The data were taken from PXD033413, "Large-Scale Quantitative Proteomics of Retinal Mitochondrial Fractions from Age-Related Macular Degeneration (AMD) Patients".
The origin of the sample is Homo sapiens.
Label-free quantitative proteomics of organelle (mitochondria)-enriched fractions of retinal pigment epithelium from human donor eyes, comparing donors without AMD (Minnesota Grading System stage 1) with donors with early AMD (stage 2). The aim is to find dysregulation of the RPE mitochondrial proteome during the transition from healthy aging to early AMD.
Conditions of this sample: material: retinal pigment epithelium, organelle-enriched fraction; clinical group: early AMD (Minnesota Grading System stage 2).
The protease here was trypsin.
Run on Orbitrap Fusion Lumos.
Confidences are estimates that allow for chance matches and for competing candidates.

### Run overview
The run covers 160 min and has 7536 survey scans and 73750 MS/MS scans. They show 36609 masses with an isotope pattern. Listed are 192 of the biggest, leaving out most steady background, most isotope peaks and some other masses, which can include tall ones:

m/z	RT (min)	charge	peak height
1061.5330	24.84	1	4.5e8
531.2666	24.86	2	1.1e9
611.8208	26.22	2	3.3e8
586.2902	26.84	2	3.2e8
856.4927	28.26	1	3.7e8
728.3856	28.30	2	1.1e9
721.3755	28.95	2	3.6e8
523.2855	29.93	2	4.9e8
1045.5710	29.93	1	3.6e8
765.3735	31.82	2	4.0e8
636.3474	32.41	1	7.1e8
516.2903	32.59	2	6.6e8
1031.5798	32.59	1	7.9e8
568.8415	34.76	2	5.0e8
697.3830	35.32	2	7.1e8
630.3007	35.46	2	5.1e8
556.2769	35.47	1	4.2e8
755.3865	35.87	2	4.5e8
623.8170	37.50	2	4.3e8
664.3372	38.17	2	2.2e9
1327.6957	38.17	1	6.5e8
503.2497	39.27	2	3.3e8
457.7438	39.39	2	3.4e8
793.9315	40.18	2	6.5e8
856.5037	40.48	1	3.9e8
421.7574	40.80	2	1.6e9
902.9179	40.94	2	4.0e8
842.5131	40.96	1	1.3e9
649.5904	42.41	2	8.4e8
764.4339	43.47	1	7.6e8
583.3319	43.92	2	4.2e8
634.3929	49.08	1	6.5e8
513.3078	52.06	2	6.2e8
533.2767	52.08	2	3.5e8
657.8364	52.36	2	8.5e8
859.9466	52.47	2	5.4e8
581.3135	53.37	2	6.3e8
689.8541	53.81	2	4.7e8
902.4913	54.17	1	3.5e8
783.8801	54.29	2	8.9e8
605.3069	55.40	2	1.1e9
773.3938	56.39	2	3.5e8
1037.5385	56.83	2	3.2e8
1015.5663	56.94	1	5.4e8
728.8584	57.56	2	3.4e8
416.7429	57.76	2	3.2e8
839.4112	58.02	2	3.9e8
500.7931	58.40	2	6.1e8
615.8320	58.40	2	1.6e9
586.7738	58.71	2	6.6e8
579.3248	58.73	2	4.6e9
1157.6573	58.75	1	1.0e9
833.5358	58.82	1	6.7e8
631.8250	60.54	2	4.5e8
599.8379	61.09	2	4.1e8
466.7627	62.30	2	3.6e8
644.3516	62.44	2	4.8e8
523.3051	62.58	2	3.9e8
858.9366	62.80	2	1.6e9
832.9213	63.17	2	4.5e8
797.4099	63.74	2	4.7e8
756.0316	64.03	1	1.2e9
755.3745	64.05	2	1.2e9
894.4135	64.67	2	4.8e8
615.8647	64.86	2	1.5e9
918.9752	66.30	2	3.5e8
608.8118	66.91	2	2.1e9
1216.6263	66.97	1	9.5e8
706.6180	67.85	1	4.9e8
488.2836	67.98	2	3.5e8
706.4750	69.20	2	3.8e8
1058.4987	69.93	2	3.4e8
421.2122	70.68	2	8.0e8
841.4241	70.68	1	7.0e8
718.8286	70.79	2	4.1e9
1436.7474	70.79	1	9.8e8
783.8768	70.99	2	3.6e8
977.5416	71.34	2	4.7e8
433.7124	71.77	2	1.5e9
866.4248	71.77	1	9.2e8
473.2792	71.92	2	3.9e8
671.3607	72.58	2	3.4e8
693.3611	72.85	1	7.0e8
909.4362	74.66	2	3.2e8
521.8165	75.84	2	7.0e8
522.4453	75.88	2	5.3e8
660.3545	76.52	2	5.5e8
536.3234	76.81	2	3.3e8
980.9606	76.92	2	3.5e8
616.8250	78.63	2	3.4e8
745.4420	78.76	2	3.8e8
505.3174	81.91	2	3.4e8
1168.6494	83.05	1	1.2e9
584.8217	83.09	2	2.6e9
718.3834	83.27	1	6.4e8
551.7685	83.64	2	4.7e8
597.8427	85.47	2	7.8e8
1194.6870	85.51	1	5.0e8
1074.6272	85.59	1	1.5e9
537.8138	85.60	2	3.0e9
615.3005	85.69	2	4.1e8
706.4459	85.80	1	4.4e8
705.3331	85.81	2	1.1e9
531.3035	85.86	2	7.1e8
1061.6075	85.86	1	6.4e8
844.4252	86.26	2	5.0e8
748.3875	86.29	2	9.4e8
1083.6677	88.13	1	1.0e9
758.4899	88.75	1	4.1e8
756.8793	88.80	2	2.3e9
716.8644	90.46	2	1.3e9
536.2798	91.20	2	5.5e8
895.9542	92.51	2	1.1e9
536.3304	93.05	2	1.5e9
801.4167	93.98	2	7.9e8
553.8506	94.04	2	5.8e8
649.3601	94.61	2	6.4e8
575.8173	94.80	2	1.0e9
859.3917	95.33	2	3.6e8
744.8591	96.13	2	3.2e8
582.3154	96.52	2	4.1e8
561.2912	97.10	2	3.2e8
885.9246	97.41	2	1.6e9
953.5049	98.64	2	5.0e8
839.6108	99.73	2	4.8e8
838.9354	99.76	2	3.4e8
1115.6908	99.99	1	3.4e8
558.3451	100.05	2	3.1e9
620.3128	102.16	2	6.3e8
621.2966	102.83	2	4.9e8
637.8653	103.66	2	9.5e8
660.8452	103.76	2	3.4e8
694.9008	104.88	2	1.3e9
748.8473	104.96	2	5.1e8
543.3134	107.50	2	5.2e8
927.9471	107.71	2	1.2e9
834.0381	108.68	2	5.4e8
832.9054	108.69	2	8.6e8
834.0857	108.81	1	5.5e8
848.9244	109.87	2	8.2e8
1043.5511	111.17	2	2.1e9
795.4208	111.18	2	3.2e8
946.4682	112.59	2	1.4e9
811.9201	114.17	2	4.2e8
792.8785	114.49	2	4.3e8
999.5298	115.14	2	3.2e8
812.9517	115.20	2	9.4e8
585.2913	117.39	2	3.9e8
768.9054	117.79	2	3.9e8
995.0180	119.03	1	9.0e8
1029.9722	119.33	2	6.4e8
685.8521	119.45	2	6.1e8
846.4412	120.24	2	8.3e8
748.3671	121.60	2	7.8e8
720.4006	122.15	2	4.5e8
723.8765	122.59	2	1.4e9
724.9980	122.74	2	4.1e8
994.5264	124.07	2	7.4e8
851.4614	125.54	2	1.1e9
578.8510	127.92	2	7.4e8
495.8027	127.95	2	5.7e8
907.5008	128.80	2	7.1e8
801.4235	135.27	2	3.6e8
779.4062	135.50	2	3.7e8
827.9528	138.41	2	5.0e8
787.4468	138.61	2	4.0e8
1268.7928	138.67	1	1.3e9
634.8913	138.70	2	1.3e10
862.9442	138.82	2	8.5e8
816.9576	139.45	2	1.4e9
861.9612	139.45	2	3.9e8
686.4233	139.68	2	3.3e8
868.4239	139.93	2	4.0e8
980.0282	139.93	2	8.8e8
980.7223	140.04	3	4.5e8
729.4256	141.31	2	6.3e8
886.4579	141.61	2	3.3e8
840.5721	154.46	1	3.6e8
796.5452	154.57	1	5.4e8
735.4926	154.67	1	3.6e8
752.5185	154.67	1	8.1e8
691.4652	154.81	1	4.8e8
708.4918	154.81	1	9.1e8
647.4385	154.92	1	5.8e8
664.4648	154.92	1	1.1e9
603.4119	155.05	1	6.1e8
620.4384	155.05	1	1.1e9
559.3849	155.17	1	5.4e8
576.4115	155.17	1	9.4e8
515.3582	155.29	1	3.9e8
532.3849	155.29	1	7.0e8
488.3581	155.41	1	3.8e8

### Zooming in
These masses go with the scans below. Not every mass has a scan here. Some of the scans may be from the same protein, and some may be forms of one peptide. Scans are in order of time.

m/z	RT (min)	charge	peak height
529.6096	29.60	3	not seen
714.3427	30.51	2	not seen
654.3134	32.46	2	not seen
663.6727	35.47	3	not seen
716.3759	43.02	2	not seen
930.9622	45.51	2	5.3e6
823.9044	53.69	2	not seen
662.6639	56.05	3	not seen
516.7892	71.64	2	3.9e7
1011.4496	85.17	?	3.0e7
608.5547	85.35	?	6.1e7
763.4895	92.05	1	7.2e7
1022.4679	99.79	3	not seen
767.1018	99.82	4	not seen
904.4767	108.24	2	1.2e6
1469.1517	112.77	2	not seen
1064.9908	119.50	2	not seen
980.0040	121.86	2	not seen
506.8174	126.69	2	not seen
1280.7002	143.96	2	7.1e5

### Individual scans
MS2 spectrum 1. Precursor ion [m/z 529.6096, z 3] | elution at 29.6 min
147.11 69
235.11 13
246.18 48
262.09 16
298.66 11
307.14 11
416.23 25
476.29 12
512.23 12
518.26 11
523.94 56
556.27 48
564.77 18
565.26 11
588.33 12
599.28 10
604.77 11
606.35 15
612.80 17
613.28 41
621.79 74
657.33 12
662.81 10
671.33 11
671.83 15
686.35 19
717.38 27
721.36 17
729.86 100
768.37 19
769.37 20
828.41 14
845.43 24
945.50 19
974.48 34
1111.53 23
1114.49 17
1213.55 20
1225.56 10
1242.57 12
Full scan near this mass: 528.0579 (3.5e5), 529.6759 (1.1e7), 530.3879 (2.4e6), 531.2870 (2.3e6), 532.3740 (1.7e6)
Putative peptide: KSFLHEQEENVVK
Est. probability: 99%
Assignments:
* 147.11 = y1
* 235.11 = internal SF
* 246.18 = y2
* 298.66 = b5-17(2+)
* 476.29 = b4
* 523.94 = precursor-17(3+)
* 556.27 = y9(2+)
* 564.77 = b9(2+)
* 588.33 = y5
* 613.28 = b10-17(2+)
* 621.79 = b10(2+)
* 662.81 = b11-17(2+)
* 671.33 = b11(2+)
* 671.83 = b11(2+) isotope
* 686.35 = y11(2+)
* 717.38 = y6
* 721.36 = y12-17(2+)
* 729.86 = y12(2+)
* 828.41 = y7-17
* 845.43 = y7
* 974.48 = y8
* 1111.53 = y9
* 1225.56 = b10-17
* 1242.57 = b10

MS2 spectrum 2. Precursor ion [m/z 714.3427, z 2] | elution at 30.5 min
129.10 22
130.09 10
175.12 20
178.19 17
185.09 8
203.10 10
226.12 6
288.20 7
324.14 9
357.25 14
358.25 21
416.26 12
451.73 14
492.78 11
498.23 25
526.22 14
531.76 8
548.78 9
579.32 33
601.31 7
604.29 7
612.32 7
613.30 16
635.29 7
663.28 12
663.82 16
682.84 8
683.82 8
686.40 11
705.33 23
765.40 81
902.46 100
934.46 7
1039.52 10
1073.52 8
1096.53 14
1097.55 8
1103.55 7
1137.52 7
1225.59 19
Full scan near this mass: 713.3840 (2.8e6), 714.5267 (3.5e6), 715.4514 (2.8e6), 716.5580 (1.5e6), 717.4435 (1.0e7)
Putative peptide: TTEGHHWYQLR
Est. probability: 99%
Assignments:
* 175.12 = y1
* 185.09 = b2-18
* 203.10 = b2
* 288.20 = y2
* 416.26 = y3
* 451.73 = y6(2+)
* 498.23 = a5
* 526.22 = b5
* 548.78 = y8(2+)
* 579.32 = y4
* 604.29 = y9-18(2+)
* 613.30 = y9(2+)
* 635.29 = a6
* 663.28 = b6
* 663.82 = y10(2+)
* 705.33 = precursor-18(2+)
* 765.40 = y5
* 902.46 = y6
* 1039.52 = y7
* 1096.53 = y8
* 1225.59 = y9

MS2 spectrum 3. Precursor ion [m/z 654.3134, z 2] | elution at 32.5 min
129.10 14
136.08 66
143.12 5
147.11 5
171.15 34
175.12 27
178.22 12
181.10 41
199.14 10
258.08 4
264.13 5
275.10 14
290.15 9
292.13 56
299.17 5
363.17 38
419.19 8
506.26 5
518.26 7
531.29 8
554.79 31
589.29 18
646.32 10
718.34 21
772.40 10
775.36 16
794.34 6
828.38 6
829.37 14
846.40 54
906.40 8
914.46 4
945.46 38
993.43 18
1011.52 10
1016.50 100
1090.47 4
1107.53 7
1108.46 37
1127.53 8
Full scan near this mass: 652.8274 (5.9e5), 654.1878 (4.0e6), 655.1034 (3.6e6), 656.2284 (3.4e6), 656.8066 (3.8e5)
Putative peptide: YQAVQEAVEDR
Est. probability: 99%
Assignments:
* 136.08 = Imm-Y
* 175.12 = y1
* 264.13 = a2
* 275.10 = b2-17
* 290.15 = y2
* 292.13 = b2
* 299.17 = internal QAV
* 363.17 = b3
* 419.19 = y3
* 518.26 = y4
* 589.29 = y5
* 718.34 = y6
* 828.38 = y7-18
* 829.37 = y7-17
* 846.40 = y7
* 945.46 = y8
* 1016.50 = y9
* 1127.53 = y10-17

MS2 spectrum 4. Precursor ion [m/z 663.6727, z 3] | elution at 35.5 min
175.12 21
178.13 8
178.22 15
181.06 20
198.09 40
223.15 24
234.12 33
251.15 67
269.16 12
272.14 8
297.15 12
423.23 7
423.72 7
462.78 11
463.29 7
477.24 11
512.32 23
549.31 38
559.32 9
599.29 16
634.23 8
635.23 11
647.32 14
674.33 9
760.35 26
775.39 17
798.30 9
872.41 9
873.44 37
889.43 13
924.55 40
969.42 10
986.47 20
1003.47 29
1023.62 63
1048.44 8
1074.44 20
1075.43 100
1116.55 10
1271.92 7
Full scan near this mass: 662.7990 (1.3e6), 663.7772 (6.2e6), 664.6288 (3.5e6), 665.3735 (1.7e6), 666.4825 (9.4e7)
Putative peptide: KKGGEMEILNNTDNQGIK
Est. probability: 90%
Assignments:
* 559.32 = y5
* 599.29 = b11-17(2+)
* 674.33 = y6
* 760.35 = b7
* 775.39 = y7
* 872.41 = y8-17
* 873.44 = b8
* 889.43 = y8
* 1003.47 = y9
* 1116.55 = y10

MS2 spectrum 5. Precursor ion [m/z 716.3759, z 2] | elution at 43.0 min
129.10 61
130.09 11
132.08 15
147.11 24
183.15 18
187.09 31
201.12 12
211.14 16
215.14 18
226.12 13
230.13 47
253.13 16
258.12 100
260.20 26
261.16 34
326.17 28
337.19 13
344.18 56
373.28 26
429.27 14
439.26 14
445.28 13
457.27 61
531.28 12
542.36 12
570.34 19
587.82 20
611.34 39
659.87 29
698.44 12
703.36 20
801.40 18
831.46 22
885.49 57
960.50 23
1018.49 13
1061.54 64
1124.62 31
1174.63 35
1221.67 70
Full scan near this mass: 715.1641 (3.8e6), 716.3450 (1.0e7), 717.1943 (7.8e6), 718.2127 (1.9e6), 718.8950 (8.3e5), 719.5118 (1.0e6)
Putative peptide: AWLTEKEEALNK
Est. probability: 99%
Assignments:
* 129.10 = y1-18
* 130.09 = y1-17
* 147.11 = y1
* 230.13 = a2
* 258.12 = b2
* 261.16 = y2
* 326.17 = internal LTE-18
* 344.18 = internal LTE
* 445.28 = y4
* 531.28 = y9(2+)
* 587.82 = y10(2+)
* 703.36 = y6
* 831.46 = y7
* 960.50 = y8
* 1061.54 = y9
* 1174.63 = y10

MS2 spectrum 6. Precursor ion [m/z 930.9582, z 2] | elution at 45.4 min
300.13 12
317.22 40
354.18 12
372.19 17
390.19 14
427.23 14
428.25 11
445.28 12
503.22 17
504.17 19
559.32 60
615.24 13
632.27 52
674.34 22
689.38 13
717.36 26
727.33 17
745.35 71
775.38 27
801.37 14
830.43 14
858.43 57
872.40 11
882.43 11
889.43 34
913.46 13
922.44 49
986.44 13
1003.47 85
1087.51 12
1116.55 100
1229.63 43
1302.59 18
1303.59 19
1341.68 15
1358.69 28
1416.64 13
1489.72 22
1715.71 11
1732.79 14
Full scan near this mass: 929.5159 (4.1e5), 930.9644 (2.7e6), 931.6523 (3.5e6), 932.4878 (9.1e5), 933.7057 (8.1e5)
Relative to scan 4, this peptide measures about 128.09 Da lighter. The peaks in common include scan 4's y5, y6, y7, y8, y9 and y10. Moved by the same mass: that scan's b7 to 632.27 (b6 here), b8 to 745.35 (b7 here).
Putative peptide: KGGEMEILNNTDNQGIK
Est. probability: 99%
Assignments:
* 300.13 = internal NQG
* 317.22 = y3
* 354.18 = b4-18
* 372.19 = b4
* 428.25 = y4-17
* 445.28 = y4
* 503.22 = b5
* 559.32 = y5
* 615.24 = b6-17
* 632.27 = b6
* 674.34 = y6
* 717.36 = a7
* 727.33 = b7-18
* 745.35 = b7
* 775.38 = y7
* 801.37 = b15(2+)
* 830.43 = a8
* 858.43 = b8
* 872.40 = y8-17
* 889.43 = y8
* 922.44 = precursor-17(2+)
* 986.44 = y9-17
* 1003.47 = y9
* 1116.55 = y10
* 1229.63 = y11
* 1302.59 = b12
* 1303.59 = b12 isotope
* 1341.68 = y12-17
* 1358.69 = y12
* 1416.64 = b13
* 1489.72 = y13
* 1732.79 = y16

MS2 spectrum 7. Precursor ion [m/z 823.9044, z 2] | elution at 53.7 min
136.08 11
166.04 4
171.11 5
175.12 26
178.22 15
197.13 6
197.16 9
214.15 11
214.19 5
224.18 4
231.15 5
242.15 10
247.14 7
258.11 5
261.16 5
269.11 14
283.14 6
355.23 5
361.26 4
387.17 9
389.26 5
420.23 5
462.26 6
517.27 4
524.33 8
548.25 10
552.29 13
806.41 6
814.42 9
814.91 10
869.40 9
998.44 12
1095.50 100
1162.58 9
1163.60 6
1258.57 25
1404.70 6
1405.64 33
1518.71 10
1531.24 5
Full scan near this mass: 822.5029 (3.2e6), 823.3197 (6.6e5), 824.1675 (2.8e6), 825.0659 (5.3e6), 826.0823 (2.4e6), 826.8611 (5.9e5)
Putative peptide: KIFYPETTDVYDR
Est. probability: 99%
Assignments:
* 136.08 = Imm-Y
* 175.12 = y1
* 214.19 = a2
* 224.18 = b2-18
* 261.16 = internal IF
* 361.26 = a3
* 389.26 = b3
* 548.25 = y9(2+)
* 869.40 = y7
* 998.44 = y8
* 1095.50 = y9
* 1258.57 = y10
* 1405.64 = y11
* 1518.71 = y12

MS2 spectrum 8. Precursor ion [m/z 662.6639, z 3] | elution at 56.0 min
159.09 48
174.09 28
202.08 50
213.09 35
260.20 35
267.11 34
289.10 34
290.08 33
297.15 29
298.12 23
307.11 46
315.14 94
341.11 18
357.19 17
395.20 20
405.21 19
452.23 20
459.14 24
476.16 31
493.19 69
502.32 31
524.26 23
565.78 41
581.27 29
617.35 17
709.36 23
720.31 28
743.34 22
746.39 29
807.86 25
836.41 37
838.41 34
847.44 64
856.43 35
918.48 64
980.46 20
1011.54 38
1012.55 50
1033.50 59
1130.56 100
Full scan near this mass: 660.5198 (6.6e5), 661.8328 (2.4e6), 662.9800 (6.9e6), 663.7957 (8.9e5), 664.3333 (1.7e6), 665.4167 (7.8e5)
Putative peptide: NSIHEKFPDATEDELLK
Est. probability: 99%
Assignments:
* 174.09 = a2
* 202.08 = b2
* 213.09 = internal PD
* 260.20 = y2
* 267.11 = internal HE
* 297.15 = b3-18
* 395.20 = internal HEK
* 405.21 = internal EKF
* 452.23 = b4
* 502.32 = y4
* 565.78 = y10(2+)
* 581.27 = b5
* 617.35 = y5
* 709.36 = b6
* 746.39 = y6
* 836.41 = y14(2+)
* 838.41 = b7-18
* 847.44 = y7
* 856.43 = b7
* 918.48 = y8
* 1033.50 = y9
* 1130.56 = y10

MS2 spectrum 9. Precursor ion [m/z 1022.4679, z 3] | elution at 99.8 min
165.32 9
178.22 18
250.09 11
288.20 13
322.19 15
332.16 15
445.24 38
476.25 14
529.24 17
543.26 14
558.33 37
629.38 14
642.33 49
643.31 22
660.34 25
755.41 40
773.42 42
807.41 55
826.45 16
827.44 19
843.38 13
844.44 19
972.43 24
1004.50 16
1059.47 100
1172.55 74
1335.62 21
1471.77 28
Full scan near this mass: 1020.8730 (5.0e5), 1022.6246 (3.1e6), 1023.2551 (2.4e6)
Putative peptide: KLFEGENEHLSSMNNYLSETYQEFR
Est. probability: 90%
Assignments:
* 322.19 = y2
* 843.38 = y6
* 972.43 = y7
* 1059.47 = y8
* 1172.55 = y9
* 1335.62 = y10

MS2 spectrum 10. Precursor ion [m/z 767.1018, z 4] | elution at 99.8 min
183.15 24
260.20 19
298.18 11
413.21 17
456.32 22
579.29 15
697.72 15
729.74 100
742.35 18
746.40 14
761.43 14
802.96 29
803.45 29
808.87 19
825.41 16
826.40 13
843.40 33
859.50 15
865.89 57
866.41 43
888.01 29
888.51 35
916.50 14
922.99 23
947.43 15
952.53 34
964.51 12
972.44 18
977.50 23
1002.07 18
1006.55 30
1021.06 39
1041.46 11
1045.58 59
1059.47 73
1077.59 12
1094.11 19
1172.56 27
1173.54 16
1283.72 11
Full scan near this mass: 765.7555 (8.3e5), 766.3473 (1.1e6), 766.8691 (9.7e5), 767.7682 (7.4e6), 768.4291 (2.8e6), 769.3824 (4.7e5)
Same neutral mass as scan 9, at another charge and at about the same time. The peaks in common include scan 9's y6, y7, y8 and y9.
Putative peptide: KLFEGENEHLSSMNNYLSETYQEFR
Est. probability: 90%
Assignments:
* 579.29 = y4
* 742.35 = y5
* 808.87 = b14(2+)
* 843.40 = y6
* 865.89 = b15(2+)
* 972.44 = y7
* 1041.46 = y8-18
* 1059.47 = y8
* 1172.56 = y9

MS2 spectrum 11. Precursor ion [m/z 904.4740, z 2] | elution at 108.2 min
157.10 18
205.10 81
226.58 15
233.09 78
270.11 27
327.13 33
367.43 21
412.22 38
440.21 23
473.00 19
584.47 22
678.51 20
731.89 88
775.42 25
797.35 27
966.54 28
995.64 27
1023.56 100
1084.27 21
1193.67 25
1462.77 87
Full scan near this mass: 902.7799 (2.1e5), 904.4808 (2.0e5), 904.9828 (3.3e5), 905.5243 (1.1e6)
Putative peptide: TMIPGDGIGPELMLHVK
Est. probability: 90%
Assignments:
* 205.10 = a2
* 233.09 = b2
* 270.11 = internal PGD
* 327.13 = internal PGDG
* 440.21 = internal PGDGI
* 731.89 = y14(2+)
* 966.54 = y8
* 1023.56 = y9
* 1193.67 = y11
* 1462.77 = y14

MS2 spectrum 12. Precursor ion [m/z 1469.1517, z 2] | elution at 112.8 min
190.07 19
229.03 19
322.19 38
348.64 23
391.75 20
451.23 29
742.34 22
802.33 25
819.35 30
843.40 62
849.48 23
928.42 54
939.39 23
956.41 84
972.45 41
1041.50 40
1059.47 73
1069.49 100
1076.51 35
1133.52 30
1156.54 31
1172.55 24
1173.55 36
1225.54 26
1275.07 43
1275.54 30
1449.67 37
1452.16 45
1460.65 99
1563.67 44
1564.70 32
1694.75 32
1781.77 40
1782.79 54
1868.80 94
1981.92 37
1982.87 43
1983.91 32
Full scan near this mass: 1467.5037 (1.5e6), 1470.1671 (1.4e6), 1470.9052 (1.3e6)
Against scan 10, this peptide measures about 128.09 Da lighter. The peaks in common include scan 10's y5, y6, y7, y8 and y9.
Putative peptide: LFEGENEHLSSMNNYLSETYQEFR
Est. probability: 99%
Assignments:
* 322.19 = y2
* 451.23 = y3
* 742.34 = y5
* 802.33 = b7-17
* 819.35 = b7
* 843.40 = y6
* 928.42 = a8
* 939.39 = b8-17
* 956.41 = b8
* 972.45 = y7
* 1041.50 = a9
* 1059.47 = y8
* 1069.49 = b9
* 1156.54 = b10
* 1172.55 = y9
* 1225.54 = b11-18
* 1449.67 = y11
* 1460.65 = precursor-17(2+)
* 1694.75 = y13
* 1781.77 = y14
* 1868.80 = y15
* 1981.92 = y16

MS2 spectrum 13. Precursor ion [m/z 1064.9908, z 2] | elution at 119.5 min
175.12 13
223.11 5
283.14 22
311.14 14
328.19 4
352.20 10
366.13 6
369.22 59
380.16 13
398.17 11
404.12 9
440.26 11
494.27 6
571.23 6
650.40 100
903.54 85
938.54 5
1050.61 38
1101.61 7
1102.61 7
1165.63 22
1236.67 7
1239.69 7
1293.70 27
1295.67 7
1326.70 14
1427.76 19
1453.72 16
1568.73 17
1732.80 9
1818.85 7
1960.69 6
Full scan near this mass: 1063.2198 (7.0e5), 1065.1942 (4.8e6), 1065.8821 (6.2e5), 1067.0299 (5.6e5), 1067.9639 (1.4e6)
Putative peptide: YFSYDC[Carbamidomethyl]GADFPGVPLAPPR
Est. probability: 99%
Assignments:
* 175.12 = y1
* 283.14 = a2
* 311.14 = b2
* 352.20 = y3-17
* 369.22 = y3
* 380.16 = b3-18
* 398.17 = b3
* 404.12 = internal DC[Carbamidomethyl]GA
* 440.26 = y4
* 650.40 = y6
* 903.54 = y9
* 1050.61 = y10
* 1165.63 = y11
* 1236.67 = y12
* 1293.70 = y13
* 1453.72 = y14
* 1818.85 = y17

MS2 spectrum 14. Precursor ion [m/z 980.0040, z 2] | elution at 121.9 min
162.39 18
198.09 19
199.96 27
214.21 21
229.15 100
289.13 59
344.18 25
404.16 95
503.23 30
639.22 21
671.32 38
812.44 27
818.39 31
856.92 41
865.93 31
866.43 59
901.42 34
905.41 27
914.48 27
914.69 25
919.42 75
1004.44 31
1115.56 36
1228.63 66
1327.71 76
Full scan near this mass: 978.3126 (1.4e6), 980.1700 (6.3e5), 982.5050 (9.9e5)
Putative peptide: EGISFHFTPVLVC[Carbamidomethyl]KDPI
Est. probability: 99%
Assignments:
* 229.15 = y2
* 289.13 = internal C[Carbamidomethyl]K
* 344.18 = y3
* 404.16 = internal C[Carbamidomethyl]KD
* 503.23 = internal VC[Carbamidomethyl]KD
* 671.32 = b6
* 818.39 = b7
* 856.92 = b15-18(2+)
* 865.93 = b15(2+)
* 866.43 = b15(2+) isotope
* 901.42 = b8-18
* 919.42 = b8
* 1115.56 = b10
* 1228.63 = b11
* 1327.71 = b12

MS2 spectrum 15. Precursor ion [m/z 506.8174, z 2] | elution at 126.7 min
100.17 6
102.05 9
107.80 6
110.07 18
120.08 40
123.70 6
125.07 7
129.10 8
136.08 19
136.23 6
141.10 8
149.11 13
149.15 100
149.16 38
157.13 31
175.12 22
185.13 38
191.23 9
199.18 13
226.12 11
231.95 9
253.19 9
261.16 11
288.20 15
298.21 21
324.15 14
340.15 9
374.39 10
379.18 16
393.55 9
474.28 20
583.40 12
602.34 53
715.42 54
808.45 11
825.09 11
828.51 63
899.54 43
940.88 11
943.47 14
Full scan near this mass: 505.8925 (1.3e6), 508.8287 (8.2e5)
Putative peptide: LALLQWIR
Est. probability: 99%
Assignments:
* 157.13 = a2
* 175.12 = y1
* 185.13 = b2
* 288.20 = y2
* 298.21 = b3
* 474.28 = y3
* 602.34 = y4
* 715.42 = y5
* 828.51 = y6
* 899.54 = y7

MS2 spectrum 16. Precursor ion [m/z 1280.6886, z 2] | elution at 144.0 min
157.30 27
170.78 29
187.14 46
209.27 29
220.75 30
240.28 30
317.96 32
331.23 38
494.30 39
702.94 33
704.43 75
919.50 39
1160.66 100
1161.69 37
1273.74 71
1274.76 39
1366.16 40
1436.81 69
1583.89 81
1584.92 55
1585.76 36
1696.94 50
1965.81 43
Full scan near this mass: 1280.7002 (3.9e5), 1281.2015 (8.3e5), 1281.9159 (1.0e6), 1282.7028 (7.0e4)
Putative peptide: TLETYQQLFYLLQTNPLYLAK
Est. probability: 90%
Assignments:
* 187.14 = a2
* 331.23 = y3
* 494.30 = y4
* 704.43 = y6
* 1160.66 = y10
* 1273.74 = y11
* 1436.81 = y12
* 1583.89 = y13
* 1696.94 = y14

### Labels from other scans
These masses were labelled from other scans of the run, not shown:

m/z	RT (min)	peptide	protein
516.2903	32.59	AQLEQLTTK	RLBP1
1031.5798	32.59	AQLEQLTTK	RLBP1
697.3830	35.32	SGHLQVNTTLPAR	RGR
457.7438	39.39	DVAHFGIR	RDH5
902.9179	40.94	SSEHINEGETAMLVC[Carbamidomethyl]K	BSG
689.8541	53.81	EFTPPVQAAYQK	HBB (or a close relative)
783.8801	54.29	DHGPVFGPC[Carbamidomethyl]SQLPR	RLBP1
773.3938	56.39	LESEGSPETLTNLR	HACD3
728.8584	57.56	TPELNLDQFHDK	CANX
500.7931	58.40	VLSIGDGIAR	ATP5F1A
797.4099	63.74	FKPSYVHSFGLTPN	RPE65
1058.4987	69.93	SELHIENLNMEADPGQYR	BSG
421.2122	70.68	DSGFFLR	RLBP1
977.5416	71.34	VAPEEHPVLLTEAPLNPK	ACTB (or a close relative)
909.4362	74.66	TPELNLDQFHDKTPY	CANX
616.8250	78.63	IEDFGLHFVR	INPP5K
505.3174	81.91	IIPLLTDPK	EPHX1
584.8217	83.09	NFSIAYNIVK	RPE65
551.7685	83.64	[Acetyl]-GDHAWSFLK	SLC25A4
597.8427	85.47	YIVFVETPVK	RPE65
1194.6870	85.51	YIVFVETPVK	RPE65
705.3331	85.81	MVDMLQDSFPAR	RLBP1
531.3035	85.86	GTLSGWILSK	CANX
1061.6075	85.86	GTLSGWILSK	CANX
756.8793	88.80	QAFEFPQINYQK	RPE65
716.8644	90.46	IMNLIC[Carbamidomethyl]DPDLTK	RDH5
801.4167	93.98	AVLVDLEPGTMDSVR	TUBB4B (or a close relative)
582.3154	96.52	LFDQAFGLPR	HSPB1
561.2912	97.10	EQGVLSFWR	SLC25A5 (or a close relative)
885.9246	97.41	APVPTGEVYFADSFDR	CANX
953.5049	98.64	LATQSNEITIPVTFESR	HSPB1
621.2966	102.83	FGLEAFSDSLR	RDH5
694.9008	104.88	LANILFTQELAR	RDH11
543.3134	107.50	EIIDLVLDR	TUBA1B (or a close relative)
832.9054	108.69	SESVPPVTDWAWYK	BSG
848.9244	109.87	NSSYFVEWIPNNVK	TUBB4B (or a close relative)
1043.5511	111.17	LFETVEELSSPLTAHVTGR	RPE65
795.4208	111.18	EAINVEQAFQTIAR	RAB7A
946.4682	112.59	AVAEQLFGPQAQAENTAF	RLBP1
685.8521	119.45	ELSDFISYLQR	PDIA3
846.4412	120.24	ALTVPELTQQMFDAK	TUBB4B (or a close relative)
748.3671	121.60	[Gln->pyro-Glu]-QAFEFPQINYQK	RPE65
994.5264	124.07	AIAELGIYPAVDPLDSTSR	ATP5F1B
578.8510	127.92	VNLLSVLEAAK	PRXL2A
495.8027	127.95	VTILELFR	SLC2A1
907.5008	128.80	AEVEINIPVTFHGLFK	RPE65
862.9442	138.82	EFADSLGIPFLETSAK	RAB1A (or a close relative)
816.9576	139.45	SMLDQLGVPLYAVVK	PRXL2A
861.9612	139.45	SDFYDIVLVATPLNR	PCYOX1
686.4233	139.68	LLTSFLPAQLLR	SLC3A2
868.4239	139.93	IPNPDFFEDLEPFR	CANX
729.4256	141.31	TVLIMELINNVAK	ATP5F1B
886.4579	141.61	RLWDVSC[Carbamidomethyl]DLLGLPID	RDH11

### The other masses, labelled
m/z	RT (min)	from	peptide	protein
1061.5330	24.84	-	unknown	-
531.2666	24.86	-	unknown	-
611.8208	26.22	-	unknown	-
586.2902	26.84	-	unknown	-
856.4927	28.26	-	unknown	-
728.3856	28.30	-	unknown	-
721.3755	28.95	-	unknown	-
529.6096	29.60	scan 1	KSFLHEQEENVVK	IQGAP2
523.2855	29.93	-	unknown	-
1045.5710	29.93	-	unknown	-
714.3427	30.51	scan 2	TTEGHHWYQLR	CYP27A1
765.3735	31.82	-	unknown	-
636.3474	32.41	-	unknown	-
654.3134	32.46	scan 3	YQAVQEAVEDR	UTRN
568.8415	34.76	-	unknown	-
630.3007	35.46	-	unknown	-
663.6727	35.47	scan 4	KKGGEMEILNNTDNQGIK	IQGAP2
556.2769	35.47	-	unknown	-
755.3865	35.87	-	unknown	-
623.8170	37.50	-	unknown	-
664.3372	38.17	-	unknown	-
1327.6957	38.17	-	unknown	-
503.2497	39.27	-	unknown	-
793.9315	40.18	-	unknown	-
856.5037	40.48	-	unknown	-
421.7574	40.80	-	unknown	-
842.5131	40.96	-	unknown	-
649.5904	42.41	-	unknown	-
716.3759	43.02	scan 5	AWLTEKEEALNK	UTRN
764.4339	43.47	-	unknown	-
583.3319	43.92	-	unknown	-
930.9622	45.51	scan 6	KGGEMEILNNTDNQGIK	IQGAP2
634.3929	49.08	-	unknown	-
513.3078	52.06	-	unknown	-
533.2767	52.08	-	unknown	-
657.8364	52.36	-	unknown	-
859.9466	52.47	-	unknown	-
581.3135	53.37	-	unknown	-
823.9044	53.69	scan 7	KIFYPETTDVYDR	IQGAP2
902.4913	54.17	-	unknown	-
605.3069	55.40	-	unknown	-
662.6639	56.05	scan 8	NSIHEKFPDATEDELLK	IQGAP2
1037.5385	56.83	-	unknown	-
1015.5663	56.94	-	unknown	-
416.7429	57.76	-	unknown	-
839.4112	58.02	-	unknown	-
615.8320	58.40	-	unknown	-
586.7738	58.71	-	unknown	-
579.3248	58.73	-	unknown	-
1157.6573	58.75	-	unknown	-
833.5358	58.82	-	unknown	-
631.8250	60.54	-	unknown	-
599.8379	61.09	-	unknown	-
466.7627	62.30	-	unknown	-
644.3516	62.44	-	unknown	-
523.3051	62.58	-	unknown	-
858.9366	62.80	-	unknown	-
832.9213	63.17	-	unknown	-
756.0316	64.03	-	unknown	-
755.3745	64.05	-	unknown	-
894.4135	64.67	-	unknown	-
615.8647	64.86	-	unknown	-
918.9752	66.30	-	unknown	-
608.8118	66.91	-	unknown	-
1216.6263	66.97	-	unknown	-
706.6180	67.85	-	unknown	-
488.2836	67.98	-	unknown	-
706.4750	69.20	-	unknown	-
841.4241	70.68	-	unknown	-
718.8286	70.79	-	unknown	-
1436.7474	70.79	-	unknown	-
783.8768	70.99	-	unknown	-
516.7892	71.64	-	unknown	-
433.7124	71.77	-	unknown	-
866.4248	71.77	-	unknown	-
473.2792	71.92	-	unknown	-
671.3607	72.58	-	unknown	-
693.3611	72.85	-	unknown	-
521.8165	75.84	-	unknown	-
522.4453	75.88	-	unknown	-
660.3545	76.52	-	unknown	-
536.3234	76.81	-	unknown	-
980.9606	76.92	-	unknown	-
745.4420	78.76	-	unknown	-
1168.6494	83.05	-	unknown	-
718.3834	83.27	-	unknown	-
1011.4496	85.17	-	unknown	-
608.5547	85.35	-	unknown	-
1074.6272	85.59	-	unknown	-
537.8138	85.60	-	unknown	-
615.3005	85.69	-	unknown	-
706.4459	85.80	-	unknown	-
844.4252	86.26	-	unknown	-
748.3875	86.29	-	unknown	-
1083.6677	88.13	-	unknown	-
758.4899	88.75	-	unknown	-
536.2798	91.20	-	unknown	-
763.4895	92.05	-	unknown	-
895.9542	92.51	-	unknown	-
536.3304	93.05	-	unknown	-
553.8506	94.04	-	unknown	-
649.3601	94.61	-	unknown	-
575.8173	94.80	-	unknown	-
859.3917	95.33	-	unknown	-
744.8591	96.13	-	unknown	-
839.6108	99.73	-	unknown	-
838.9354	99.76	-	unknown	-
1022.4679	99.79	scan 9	KLFEGENEHLSSMNNYLSETYQEFR	IQGAP2
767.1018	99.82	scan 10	KLFEGENEHLSSMNNYLSETYQEFR	IQGAP2
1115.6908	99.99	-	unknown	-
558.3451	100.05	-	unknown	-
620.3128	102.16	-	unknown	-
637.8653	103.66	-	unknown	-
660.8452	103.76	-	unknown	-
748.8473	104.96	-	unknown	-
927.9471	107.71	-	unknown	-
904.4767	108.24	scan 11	TMIPGDGIGPELMLHVK	IDH3G
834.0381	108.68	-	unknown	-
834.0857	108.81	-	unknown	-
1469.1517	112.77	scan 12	LFEGENEHLSSMNNYLSETYQEFR	IQGAP2
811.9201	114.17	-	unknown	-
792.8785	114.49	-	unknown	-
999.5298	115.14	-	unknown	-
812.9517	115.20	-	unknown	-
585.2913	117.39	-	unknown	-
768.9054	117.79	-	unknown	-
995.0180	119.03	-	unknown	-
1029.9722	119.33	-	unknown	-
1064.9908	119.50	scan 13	YFSYDC[Carbamidomethyl]GADFPGVPLAPPR	LAMB2
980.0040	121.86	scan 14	EGISFHFTPVLVC[Carbamidomethyl]KDPI	ADPGK
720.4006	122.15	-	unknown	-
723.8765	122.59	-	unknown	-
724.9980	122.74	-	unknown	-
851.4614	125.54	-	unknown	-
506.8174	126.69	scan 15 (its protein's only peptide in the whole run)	LALLQWIR	C1orf216 (rests on one peptide)
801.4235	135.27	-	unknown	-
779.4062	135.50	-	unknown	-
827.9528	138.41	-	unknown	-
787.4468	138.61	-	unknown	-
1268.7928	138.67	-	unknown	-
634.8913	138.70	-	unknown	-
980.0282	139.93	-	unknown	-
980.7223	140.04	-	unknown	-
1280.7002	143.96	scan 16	TLETYQQLFYLLQTNPLYLAK	IQGAP2
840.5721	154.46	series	likely a PEG-type polymer or detergent, in a series with steps of C2H4O	-
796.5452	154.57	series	likely a PEG-type polymer or detergent, in a series with steps of C2H4O	-
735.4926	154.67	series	likely a PEG-type polymer or detergent, in a series with steps of C2H4O	-
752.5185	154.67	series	likely a PEG-type polymer or detergent, in a series with steps of C2H4O	-
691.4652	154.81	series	likely a PEG-type polymer or detergent, in a series with steps of C2H4O	-
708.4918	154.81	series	likely a PEG-type polymer or detergent, in a series with steps of C2H4O	-
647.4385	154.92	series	likely a PEG-type polymer or detergent, in a series with steps of C2H4O	-
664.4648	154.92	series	likely a PEG-type polymer or detergent, in a series with steps of C2H4O	-
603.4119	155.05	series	likely a PEG-type polymer or detergent, in a series with steps of C2H4O	-
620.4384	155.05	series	likely a PEG-type polymer or detergent, in a series with steps of C2H4O	-
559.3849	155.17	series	likely a PEG-type polymer or detergent, in a series with steps of C2H4O	-
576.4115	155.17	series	likely a PEG-type polymer or detergent, in a series with steps of C2H4O	-
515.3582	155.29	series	likely a PEG-type polymer or detergent, in a series with steps of C2H4O	-
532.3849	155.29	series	likely a PEG-type polymer or detergent, in a series with steps of C2H4O	-
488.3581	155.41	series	likely a PEG-type polymer or detergent, in a series with steps of C2H4O	-

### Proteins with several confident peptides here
- Scans 1, 4, 6, 7, 8, 9, 10, 12 and 16: 8 peptides of Ras GTPase-activating-like protein IQGAP2 (IQGAP2, Q13576). These scans cover residues 127-139, 684-696, 855-872, 881-901, 1082-1098 and 1152-1176 of its 1575 residues.
- Scans 3 and 5: 2 peptides of Utrophin (UTRN, P46939). These scans cover residues 543-554 and 886-896 of its 3433 residues.